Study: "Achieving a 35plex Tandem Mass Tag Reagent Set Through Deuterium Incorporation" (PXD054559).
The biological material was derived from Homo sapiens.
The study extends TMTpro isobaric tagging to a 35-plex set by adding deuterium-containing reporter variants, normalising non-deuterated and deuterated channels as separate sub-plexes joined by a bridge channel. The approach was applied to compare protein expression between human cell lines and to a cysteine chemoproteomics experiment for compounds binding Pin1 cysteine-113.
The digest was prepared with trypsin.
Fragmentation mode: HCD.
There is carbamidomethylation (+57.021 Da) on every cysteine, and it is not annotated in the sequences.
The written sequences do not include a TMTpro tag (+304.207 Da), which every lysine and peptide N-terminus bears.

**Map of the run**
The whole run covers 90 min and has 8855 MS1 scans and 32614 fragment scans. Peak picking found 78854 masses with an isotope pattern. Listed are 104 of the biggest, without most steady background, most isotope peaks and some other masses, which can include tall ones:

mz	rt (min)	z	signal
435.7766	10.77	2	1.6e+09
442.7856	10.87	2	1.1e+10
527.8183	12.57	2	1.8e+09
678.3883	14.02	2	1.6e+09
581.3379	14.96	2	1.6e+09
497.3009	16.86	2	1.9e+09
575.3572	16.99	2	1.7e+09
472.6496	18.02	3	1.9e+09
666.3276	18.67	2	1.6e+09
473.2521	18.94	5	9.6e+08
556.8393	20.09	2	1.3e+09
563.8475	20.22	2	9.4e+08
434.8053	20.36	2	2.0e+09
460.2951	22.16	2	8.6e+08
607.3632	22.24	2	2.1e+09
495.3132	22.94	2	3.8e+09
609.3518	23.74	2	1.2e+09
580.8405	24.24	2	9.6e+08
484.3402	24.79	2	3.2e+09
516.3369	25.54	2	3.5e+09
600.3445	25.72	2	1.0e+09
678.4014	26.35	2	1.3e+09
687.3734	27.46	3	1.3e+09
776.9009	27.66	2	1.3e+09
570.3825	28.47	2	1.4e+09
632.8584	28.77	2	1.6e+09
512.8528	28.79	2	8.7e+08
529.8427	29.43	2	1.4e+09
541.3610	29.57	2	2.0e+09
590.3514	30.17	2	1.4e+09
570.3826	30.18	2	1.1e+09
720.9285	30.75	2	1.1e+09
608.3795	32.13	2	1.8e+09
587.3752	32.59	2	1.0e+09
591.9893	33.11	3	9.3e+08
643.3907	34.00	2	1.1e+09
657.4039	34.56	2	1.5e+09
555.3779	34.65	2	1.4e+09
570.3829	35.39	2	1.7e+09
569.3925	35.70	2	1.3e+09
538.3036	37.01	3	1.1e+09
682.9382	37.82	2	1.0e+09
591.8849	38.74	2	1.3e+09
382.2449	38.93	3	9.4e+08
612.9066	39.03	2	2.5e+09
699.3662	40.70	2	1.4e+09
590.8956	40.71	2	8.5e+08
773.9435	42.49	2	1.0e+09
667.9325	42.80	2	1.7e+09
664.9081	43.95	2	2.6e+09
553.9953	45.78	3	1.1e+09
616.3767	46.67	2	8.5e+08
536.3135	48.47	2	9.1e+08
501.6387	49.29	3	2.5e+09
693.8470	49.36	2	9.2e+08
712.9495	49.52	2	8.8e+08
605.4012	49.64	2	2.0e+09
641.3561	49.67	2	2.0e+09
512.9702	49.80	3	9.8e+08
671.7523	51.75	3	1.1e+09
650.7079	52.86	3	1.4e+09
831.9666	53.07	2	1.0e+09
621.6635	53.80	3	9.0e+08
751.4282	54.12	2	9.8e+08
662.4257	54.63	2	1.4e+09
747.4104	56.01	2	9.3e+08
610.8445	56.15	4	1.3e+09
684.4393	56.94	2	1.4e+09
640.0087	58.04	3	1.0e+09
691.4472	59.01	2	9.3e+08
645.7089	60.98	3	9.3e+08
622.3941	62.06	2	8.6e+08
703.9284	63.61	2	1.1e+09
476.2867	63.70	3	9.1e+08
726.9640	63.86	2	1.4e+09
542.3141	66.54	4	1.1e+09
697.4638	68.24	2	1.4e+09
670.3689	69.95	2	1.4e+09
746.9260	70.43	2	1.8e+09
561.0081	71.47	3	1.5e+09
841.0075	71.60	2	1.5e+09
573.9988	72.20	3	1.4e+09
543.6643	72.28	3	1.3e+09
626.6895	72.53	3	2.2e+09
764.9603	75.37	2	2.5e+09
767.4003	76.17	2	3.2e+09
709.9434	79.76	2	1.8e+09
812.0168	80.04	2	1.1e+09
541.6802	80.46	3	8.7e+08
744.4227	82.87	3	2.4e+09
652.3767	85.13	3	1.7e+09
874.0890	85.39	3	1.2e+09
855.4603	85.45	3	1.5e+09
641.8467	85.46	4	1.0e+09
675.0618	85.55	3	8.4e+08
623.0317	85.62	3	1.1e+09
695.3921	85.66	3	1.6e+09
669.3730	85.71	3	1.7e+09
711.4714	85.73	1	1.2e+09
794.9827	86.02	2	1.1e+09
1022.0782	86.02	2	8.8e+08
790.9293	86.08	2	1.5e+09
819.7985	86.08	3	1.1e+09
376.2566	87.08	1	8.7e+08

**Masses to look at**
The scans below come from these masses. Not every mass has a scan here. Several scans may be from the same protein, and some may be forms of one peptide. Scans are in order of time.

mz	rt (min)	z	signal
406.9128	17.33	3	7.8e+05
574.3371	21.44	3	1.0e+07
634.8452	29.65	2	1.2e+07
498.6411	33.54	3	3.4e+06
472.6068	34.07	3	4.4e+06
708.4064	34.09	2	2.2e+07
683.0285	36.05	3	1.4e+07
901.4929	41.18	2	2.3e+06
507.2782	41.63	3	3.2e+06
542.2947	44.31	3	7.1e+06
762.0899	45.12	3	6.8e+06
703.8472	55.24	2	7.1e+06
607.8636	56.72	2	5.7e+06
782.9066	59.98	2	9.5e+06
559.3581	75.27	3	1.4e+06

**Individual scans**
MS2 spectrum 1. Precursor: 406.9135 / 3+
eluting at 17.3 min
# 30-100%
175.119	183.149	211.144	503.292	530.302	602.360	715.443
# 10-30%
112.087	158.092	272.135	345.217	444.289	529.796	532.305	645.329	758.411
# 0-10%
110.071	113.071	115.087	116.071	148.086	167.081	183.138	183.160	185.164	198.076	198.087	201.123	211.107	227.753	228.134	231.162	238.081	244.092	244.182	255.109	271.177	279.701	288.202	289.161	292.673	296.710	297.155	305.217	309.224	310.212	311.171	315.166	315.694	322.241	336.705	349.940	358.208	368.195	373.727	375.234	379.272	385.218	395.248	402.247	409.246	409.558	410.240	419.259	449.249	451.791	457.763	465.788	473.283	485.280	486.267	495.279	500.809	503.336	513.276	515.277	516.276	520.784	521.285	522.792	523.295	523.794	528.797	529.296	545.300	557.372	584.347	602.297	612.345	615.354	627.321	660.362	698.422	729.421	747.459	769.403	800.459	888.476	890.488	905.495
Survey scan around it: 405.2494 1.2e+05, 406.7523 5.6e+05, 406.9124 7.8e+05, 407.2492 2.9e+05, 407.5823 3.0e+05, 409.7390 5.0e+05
Plausible peptides:
1) RLDGAINR	60%
2) RLDGALNR	35%
The I/L forms fit the peaks equally well.
Protein: Phosphorylase b kinase regulatory subunit alpha, liver isoform (PHKA2, P46019) (or a close relative)
Fragment ions under the best match:
112.087  immonium R-NH3
158.092  y1-NH3
175.119  y1
231.162  b1^2
244.092  internal DGA
272.135  y2-NH3
289.161  y2
305.217  whole tag
336.705  b3-NH3^2
345.217  b3^2
373.727  b4^2
385.218  y3-NH3
402.247  y3
409.246  b5^2
465.788  b6^2
473.283  y4
513.276  y5-NH3
530.302  y5
557.372  b2-NH3
627.321  y6-H2O
645.329  y6
729.421  b4-NH3
758.411  y7
800.459  b5-NH3

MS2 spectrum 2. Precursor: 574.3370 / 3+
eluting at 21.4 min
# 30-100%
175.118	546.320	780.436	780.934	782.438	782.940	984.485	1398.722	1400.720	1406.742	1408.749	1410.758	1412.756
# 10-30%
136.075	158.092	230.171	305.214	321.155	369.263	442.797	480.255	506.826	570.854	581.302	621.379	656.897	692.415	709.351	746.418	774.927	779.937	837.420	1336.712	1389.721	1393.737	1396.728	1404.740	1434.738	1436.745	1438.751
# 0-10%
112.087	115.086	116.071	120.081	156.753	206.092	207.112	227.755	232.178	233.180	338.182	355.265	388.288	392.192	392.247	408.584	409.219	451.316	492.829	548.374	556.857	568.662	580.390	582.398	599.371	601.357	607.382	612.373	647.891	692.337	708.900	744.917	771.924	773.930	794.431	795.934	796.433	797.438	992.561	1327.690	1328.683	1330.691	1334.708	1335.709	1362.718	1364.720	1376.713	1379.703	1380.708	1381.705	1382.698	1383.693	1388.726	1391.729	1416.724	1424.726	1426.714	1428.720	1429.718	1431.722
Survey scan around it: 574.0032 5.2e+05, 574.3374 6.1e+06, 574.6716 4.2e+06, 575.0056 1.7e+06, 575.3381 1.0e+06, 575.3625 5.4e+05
Plausible peptides:
1) KFQQTAAYR	99%
Protein: Leucine zipper transcription factor-like protein 1 (LZTFL1, Q9NQ48)
Fragment ions:
112.087  immonium R-NH3
120.081  immonium F
136.075  immonium Y
158.092  y1-NH3
175.118  y1
305.214  whole tag
321.155  y2-NH3
338.182  y2
369.263  b1^2
392.192  y3-NH3
409.219  y3
442.797  b2^2
480.255  y4
506.826  b3^2
568.662  precursor-NH3^3
570.854  b4^2
581.302  y5
612.373  b5-H2O^2
621.379  b5^2
647.891  b6-H2O^2
656.897  b6^2
692.337  y6-NH3
692.415  b7^2
837.420  y7
984.485  y8

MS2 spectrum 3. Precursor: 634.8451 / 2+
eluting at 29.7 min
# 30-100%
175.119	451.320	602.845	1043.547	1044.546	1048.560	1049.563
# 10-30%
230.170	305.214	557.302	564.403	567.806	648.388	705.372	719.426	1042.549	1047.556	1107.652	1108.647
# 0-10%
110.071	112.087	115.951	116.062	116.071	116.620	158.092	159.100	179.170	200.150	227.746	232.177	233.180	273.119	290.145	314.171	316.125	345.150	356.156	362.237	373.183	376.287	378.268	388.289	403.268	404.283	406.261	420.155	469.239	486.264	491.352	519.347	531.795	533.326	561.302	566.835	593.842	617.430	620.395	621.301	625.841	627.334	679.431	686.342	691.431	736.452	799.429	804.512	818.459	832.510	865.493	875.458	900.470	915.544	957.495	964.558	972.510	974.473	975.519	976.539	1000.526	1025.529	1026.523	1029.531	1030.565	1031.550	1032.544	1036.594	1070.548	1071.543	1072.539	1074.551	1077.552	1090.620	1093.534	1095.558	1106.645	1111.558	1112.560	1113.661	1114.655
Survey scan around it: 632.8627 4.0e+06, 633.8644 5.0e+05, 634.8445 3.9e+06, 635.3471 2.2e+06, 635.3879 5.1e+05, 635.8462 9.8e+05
Plausible peptides:
1) TIEALM[+15.9949]DR	99%
Protein: Small ribosomal subunit protein bS6m (MRPS6, P82932)
Fragment ions:
112.087  immonium R-NH3
158.092  y1-NH3
175.119  y1
273.119  y2-NH3
290.145  y2
305.214  whole tag
373.183  y3-CH4SO
378.268  a1
406.261  b1
420.155  y3-NH3
486.264  y4-CH4SO
491.352  a2
519.347  b2
557.302  y5-CH4SO
602.845  precursor-CH4SO^2
620.395  a3
621.301  y5
625.841  precursor-H2O^2
648.388  b3
686.342  y6-CH4SO
691.431  a4
719.426  b4
799.429  y7-CH4SO
804.512  a5
832.510  b5
915.544  b6-CH4SO

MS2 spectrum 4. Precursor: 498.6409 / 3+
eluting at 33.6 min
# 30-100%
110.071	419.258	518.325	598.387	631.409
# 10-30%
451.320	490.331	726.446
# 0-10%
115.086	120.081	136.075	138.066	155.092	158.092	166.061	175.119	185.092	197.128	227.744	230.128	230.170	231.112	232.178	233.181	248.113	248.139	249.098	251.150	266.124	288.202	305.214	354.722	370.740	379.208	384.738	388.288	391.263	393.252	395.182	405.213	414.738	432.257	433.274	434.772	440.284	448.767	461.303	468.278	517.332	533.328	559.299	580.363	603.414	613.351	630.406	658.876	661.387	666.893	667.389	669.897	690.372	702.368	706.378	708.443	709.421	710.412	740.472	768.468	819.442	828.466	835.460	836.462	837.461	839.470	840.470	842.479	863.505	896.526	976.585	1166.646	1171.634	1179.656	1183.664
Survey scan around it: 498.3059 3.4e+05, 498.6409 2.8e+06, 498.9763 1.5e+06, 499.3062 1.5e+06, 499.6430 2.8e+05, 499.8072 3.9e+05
Plausible peptides:
1) NVIHQFK	99%
Protein: Lysine-specific demethylase 9 (RSBN1, Q5VWQ0)
Fragment ions:
110.071  immonium H
120.081  immonium F
251.150  internal IH
266.124  internal HQ
305.214  whole tag
379.208  internal IHQ
384.738  b4^2
391.263  a1
419.258  b1
432.257  y4^2
448.767  b5^2
451.320  y1
490.331  a2
518.325  b2
598.387  y2
603.414  a3
631.409  b3
709.421  y3-NH3
726.446  y3
740.472  a4
768.468  b4
863.505  y4
896.526  b5
976.585  y5

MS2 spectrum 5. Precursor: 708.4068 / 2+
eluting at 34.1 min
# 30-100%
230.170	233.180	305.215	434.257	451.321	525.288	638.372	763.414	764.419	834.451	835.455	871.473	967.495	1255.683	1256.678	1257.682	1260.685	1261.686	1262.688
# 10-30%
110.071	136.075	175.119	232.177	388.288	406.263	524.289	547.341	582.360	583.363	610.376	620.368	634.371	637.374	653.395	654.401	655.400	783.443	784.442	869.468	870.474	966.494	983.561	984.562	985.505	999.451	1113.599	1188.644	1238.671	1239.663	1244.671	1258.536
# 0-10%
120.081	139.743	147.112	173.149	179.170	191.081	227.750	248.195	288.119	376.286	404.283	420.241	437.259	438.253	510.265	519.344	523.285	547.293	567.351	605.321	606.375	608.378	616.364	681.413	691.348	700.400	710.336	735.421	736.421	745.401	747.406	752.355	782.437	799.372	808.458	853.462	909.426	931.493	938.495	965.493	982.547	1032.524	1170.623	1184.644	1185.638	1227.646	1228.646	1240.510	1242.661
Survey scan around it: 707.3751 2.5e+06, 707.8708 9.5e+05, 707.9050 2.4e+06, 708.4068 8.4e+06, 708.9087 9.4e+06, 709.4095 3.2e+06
Plausible peptides:
1) EISEAMK	99%
Protein: Kinetochore-associated protein NSL1 homolog (NSL1, Q96IY1)
Fragment ions:
288.119  internal SEA
305.215  whole tag
406.263  a1
434.257  b1
451.321  y1
519.344  a2
547.341  b2
582.360  y2
606.375  a3
616.364  b3-H2O
634.371  b3
653.395  y3
735.421  a4
745.401  b4-H2O
763.414  b4
764.419  y4-H2O
782.437  y4
834.451  b5
869.468  y5
965.493  b6
982.547  y6

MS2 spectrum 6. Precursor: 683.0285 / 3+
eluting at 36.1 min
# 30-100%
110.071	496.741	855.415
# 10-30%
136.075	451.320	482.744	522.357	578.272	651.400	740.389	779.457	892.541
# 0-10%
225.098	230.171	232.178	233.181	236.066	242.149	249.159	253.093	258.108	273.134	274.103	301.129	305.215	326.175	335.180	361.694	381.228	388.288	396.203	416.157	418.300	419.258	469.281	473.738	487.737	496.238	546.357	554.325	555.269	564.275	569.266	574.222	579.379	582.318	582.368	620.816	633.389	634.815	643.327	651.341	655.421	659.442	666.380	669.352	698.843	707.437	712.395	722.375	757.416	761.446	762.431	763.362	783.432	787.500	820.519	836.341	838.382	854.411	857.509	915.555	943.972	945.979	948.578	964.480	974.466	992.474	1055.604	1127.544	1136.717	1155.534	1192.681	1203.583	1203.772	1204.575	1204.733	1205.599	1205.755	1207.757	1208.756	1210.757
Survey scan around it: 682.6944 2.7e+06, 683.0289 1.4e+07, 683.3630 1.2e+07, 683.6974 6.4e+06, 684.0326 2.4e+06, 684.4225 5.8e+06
Plausible peptides:
1) NYSADHYLQEAK	99%
Protein: AF4/FMR2 family member 4 (AFF4, Q9UHB7)
Fragment ions:
110.071  immonium H
136.075  immonium Y
225.098  internal DH-CO
242.149  internal LQ
253.093  internal DH
258.108  internal QE
273.134  internal HY-CO
274.103  internal SAD
301.129  internal HY
305.215  whole tag
381.228  y4-H2O^2
416.157  internal DHY
419.258  b1
451.320  y1
487.737  b6-H2O^2
496.741  b6^2
522.357  y2
554.325  a2
569.266  b7-H2O^2
578.272  b7^2
582.318  b2
633.389  y3-H2O
634.815  b8^2
651.341  b3-H2O
651.400  y3
669.352  b3
698.843  b9^2
712.395  a4
722.375  b4-H2O
740.389  b4
761.446  y4-H2O
762.431  y4-NH3
763.362  b10^2
779.457  y4
838.382  b5-NH3
855.415  b5
892.541  y5
964.480  a6
974.466  b6-H2O
992.474  b6
1055.604  y6
1127.544  a7
1155.534  b7

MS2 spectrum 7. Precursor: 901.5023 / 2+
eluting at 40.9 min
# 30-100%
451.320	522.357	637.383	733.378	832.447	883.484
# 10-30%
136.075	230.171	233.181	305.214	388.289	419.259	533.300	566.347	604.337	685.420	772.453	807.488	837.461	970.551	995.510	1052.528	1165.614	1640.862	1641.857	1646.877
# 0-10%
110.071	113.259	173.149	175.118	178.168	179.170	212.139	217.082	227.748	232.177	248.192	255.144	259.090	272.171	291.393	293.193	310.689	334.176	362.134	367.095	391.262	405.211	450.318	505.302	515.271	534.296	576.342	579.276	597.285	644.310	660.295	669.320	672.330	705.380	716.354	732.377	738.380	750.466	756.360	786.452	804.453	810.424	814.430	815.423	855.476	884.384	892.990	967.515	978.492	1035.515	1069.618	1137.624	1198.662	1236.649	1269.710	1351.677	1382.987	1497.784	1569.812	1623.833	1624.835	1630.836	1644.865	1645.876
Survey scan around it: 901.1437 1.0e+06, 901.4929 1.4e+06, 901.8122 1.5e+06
Plausible peptides:
1) NNAEVYGIADK	99%
Protein: Trimethylguanosine synthase (TGS1, Q96RS0)
Fragment ions:
136.075  immonium Y
305.214  whole tag
334.176  internal YGI
391.262  a1
405.211  internal YGIA
419.259  b1
451.320  y1
505.302  a2
533.300  b2
566.347  y2
576.342  a3
604.337  b3
637.383  y3
705.380  a4
716.354  b4-NH3
733.378  b4
750.466  y4
804.453  a5
807.488  y5
814.430  b5-H2O
815.423  b5-NH3
832.447  b5
892.990  precursor-NH3^2
967.515  a6
970.551  y6
978.492  b6-NH3
995.510  b6
1052.528  b7
1069.618  y7
1137.624  a8
1165.614  b8
1198.662  y8
1236.649  b9
1269.710  y9
1351.677  b10

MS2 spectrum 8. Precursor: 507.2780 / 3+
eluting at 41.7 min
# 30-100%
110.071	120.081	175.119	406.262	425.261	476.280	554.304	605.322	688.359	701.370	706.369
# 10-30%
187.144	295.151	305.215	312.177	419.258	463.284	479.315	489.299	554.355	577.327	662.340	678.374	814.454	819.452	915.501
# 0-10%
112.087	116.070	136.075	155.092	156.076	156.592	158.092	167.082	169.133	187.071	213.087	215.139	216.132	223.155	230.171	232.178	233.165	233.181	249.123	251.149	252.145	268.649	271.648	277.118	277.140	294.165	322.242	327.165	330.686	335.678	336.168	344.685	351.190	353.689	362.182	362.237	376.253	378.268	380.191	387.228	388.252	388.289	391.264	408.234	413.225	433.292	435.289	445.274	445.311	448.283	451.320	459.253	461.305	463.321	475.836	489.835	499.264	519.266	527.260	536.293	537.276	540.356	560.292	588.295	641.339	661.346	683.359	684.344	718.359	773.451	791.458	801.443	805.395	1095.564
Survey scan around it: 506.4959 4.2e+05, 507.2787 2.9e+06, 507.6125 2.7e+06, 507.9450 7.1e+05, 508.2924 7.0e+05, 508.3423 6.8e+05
Plausible peptides:
1) NGETLFELHR	99%
Protein: Serine protease FAM111A (FAM111A, Q96PZ2)
Fragment ions:
110.071  immonium H
112.087  immonium R-NH3
120.081  immonium F
156.592  y2^2
158.092  y1-NH3
175.119  y1
187.071  internal GE
187.144  internal TL-CO
215.139  internal TL
223.155  internal LH-CO
249.123  internal FE-CO
251.149  internal LH
268.649  y4-H2O^2
277.118  internal FE
294.165  y2-H2O
295.151  y2-NH3
305.215  whole tag
312.177  y2
351.190  y5^2
362.182  internal ELH-H2O
380.191  internal ELH
391.264  a1
408.234  y3-NH3
419.258  b1
425.261  y3
448.283  a2
459.253  b2-NH3
476.280  b2
527.260  internal FELH
536.293  y4-H2O
537.276  y4-NH3
554.304  y4
577.327  a3
588.295  b3-NH3
605.322  b3
678.374  a4
683.359  y5-H2O
684.344  y5-NH3
688.359  b4-H2O
701.370  y5
706.369  b4
791.458  a5
801.443  b5-H2O
814.454  y6
819.452  b5
915.501  y7
1095.564  b7

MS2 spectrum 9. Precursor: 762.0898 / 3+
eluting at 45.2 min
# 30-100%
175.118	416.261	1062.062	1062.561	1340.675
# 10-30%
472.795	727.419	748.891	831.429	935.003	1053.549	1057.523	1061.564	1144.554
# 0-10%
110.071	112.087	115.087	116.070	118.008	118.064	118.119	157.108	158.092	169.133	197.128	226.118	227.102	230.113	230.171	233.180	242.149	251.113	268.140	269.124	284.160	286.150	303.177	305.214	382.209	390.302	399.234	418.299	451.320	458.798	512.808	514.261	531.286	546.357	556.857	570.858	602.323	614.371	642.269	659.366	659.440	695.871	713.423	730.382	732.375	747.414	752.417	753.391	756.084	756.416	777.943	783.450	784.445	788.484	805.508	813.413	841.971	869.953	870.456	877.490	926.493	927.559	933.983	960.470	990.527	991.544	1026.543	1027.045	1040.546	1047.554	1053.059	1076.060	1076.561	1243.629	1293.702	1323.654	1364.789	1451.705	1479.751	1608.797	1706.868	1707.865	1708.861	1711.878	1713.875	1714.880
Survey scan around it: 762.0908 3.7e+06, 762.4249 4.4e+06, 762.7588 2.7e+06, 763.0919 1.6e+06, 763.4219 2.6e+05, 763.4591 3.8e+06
Plausible peptides:
1) LQLERPVSPETQADLQR	99%
Protein: NHS-like protein 3 (NHSL3, Q9P206)
Fragment ions:
112.087  immonium R-NH3
157.108  y1-H2O
158.092  y1-NH3
169.133  internal PV-CO
175.118  y1
197.128  internal PV
227.102  internal PE
230.113  internal TQ
242.149  internal QL
284.160  internal PVS
286.150  y2-NH3
303.177  y2
305.214  whole tag
390.302  a1
399.234  y3-NH3
416.261  y3
418.299  b1
472.795  b5^2
512.808  b6-NH3^2
514.261  y4-NH3
531.286  y4
546.357  b2
570.858  b7^2
602.323  y5
614.371  b8^2
642.269  internal PETQAD
659.440  b3
727.419  b10^2
730.382  y6
748.891  y13^2
756.084  precursor-H2O^3
756.416  precursor-NH3^3
777.943  b11^2
788.484  b4
813.413  y14^2
831.429  y7
841.971  b12^2
869.953  y15^2
870.456  y15^2+i
877.490  b13^2
926.493  b14-NH3^2
927.559  b5-NH3
933.983  y16^2
935.003  b14^2
960.470  y8
991.544  b15^2
1057.523  y9
1144.554  y10
1243.629  y11
1323.654  y12-NH3
1340.675  y12
1479.751  y13-NH3
1608.797  y14-NH3

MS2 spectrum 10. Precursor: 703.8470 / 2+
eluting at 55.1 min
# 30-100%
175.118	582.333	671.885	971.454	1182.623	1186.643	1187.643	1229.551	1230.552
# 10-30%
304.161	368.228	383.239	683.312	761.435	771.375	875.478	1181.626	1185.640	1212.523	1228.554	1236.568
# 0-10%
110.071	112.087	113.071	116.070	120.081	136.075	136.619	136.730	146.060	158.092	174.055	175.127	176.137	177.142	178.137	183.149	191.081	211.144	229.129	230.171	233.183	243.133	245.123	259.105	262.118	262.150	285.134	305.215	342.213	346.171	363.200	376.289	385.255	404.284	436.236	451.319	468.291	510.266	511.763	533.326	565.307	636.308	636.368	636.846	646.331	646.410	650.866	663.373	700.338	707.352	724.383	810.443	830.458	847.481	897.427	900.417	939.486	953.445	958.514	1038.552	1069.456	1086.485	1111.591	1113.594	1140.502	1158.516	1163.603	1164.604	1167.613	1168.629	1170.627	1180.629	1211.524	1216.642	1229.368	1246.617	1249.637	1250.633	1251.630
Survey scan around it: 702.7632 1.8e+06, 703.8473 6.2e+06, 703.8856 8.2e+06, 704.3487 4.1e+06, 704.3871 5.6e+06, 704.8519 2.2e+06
Plausible peptides: no peptide assigned

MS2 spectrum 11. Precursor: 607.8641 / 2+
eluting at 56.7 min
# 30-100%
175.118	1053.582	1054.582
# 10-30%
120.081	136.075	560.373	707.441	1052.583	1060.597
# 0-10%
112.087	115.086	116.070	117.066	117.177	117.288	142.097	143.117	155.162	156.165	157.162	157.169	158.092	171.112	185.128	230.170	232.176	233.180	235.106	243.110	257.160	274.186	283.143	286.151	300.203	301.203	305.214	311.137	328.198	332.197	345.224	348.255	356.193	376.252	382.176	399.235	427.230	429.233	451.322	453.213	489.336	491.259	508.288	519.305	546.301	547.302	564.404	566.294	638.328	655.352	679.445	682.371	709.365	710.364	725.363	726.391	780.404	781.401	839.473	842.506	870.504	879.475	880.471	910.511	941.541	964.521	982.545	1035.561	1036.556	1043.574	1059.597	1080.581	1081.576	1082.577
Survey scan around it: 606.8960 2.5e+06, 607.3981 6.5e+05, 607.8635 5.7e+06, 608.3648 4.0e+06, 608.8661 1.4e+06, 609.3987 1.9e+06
Plausible peptides:
1) ALAFYAVR	99%
Protein: E3 ubiquitin-protein ligase TRIM47 (TRIM47, Q96LD4)
Fragment ions:
112.087  immonium R-NH3
120.081  immonium F
136.075  immonium Y
158.092  y1-NH3
175.118  y1
257.160  y2-NH3
274.186  y2
305.214  whole tag
328.198  y3-NH3
332.197  internal LAF
345.224  y3
348.255  a1
376.252  b1
382.176  internal AFY
453.213  internal AFYA
489.336  b2
491.259  y4-NH3
508.288  y4
560.373  b3
638.328  y5-NH3
655.352  y5
679.445  a4
707.441  b4
709.365  y6-NH3
726.391  y6
839.473  y7
842.506  a5
870.504  b5
941.541  b6

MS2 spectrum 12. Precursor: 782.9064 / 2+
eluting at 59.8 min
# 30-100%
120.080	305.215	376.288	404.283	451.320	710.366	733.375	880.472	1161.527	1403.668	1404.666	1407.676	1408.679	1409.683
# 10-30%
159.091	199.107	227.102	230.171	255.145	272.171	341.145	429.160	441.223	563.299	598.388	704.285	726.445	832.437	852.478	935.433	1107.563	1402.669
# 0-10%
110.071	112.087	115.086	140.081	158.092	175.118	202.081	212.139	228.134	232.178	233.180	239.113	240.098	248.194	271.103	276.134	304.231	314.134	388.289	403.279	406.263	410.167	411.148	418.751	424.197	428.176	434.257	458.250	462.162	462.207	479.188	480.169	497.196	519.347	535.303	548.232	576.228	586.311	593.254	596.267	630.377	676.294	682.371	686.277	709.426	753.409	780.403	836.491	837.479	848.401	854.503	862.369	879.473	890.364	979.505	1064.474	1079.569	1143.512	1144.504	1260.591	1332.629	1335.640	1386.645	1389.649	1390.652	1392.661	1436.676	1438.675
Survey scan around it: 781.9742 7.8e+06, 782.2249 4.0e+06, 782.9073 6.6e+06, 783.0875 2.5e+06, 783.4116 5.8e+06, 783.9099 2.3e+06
Plausible peptides:
1) VPESDFQWPR	99%
Protein: Phosphorylase b kinase regulatory subunit alpha, liver isoform (PHKA2, P46019)
Fragment ions:
112.087  immonium R-NH3
120.080  immonium F
158.092  y1-NH3
159.091  immonium W
175.118  y1
255.145  y2-NH3
272.171  y2
305.215  whole tag
314.134  internal PES
376.288  a1
404.283  b1
429.160  internal PESD
441.223  y3-NH3
458.250  y3
576.228  internal PESDF
586.311  y4
630.377  b3
704.285  internal PESDFQ
733.375  y5
832.437  b5
848.401  y6
935.433  y7
979.505  b6
1064.474  y8
1079.569  a7
1107.563  b7
1143.512  y9-H2O
1144.504  y9-NH3
1161.527  y9

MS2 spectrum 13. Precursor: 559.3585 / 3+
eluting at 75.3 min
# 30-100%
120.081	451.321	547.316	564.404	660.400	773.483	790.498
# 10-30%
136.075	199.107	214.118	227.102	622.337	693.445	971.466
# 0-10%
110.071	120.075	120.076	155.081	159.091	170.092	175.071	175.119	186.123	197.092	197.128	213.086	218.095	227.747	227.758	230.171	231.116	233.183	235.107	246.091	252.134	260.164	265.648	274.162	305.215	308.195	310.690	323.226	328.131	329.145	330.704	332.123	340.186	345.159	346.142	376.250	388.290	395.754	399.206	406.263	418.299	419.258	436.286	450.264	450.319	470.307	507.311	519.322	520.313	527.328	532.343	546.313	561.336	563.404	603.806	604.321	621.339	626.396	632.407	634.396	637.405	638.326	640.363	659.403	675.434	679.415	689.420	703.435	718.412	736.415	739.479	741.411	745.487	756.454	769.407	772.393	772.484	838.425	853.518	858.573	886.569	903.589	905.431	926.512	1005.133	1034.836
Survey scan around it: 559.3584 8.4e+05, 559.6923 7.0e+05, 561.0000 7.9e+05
Plausible peptides:
1) NQLLIPELK	99%
Protein: Chromodomain-helicase-DNA-binding protein 6 (CHD6, Q8TD26)
Fragment ions:
199.107  internal PE-CO
227.102  internal PE
305.215  whole tag
340.186  internal IPE
395.754  y4^2
419.258  b1
451.321  y1
519.322  a2
547.316  b2
564.404  y2
632.407  a3
660.400  b3
675.434  y3-H2O
693.445  y3
745.487  a4
756.454  b4-NH3
772.484  y4-H2O
773.483  b4
790.498  y4
858.573  a5
886.569  b5
903.589  y5

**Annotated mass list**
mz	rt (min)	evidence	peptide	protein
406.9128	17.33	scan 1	RLDGAINR (I or L uncertain)	PHKA2 (or a close relative)
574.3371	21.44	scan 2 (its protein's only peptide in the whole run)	KFQQTAAYR	LZTFL1 (rests on one peptide)
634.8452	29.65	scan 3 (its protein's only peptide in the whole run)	TIEALM[+15.9949]DR	MRPS6 (rests on one peptide)
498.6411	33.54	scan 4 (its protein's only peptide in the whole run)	NVIHQFK	RSBN1 (rests on one peptide)
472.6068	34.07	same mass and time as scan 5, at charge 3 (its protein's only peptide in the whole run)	EISEAMK	NSL1 (rests on one peptide)
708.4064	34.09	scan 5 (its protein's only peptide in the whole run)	EISEAMK	NSL1 (rests on one peptide)
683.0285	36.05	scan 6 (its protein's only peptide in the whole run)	NYSADHYLQEAK	AFF4 (rests on one peptide)
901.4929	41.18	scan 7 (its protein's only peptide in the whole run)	NNAEVYGIADK	TGS1 (rests on one peptide)
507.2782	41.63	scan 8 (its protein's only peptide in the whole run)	NGETLFELHR	FAM111A (rests on one peptide)
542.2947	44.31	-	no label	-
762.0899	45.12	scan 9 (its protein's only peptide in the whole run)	LQLERPVSPETQADLQR	NHSL3 (rests on one peptide)
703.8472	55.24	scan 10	no label	-
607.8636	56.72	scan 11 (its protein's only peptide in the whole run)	ALAFYAVR	TRIM47 (rests on one peptide)
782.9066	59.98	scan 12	VPESDFQWPR	PHKA2
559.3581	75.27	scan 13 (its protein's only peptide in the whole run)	NQLLIPELK	CHD6 (rests on one peptide)

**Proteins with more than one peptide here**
- Scans 1 and 12: 2 peptides of Phosphorylase b kinase regulatory subunit alpha, liver isoform (PHKA2, P46019). These scans cover residues 743-752 and 1072-1079 of its 1235 residues. 1 of the peptides could also come from a close relative.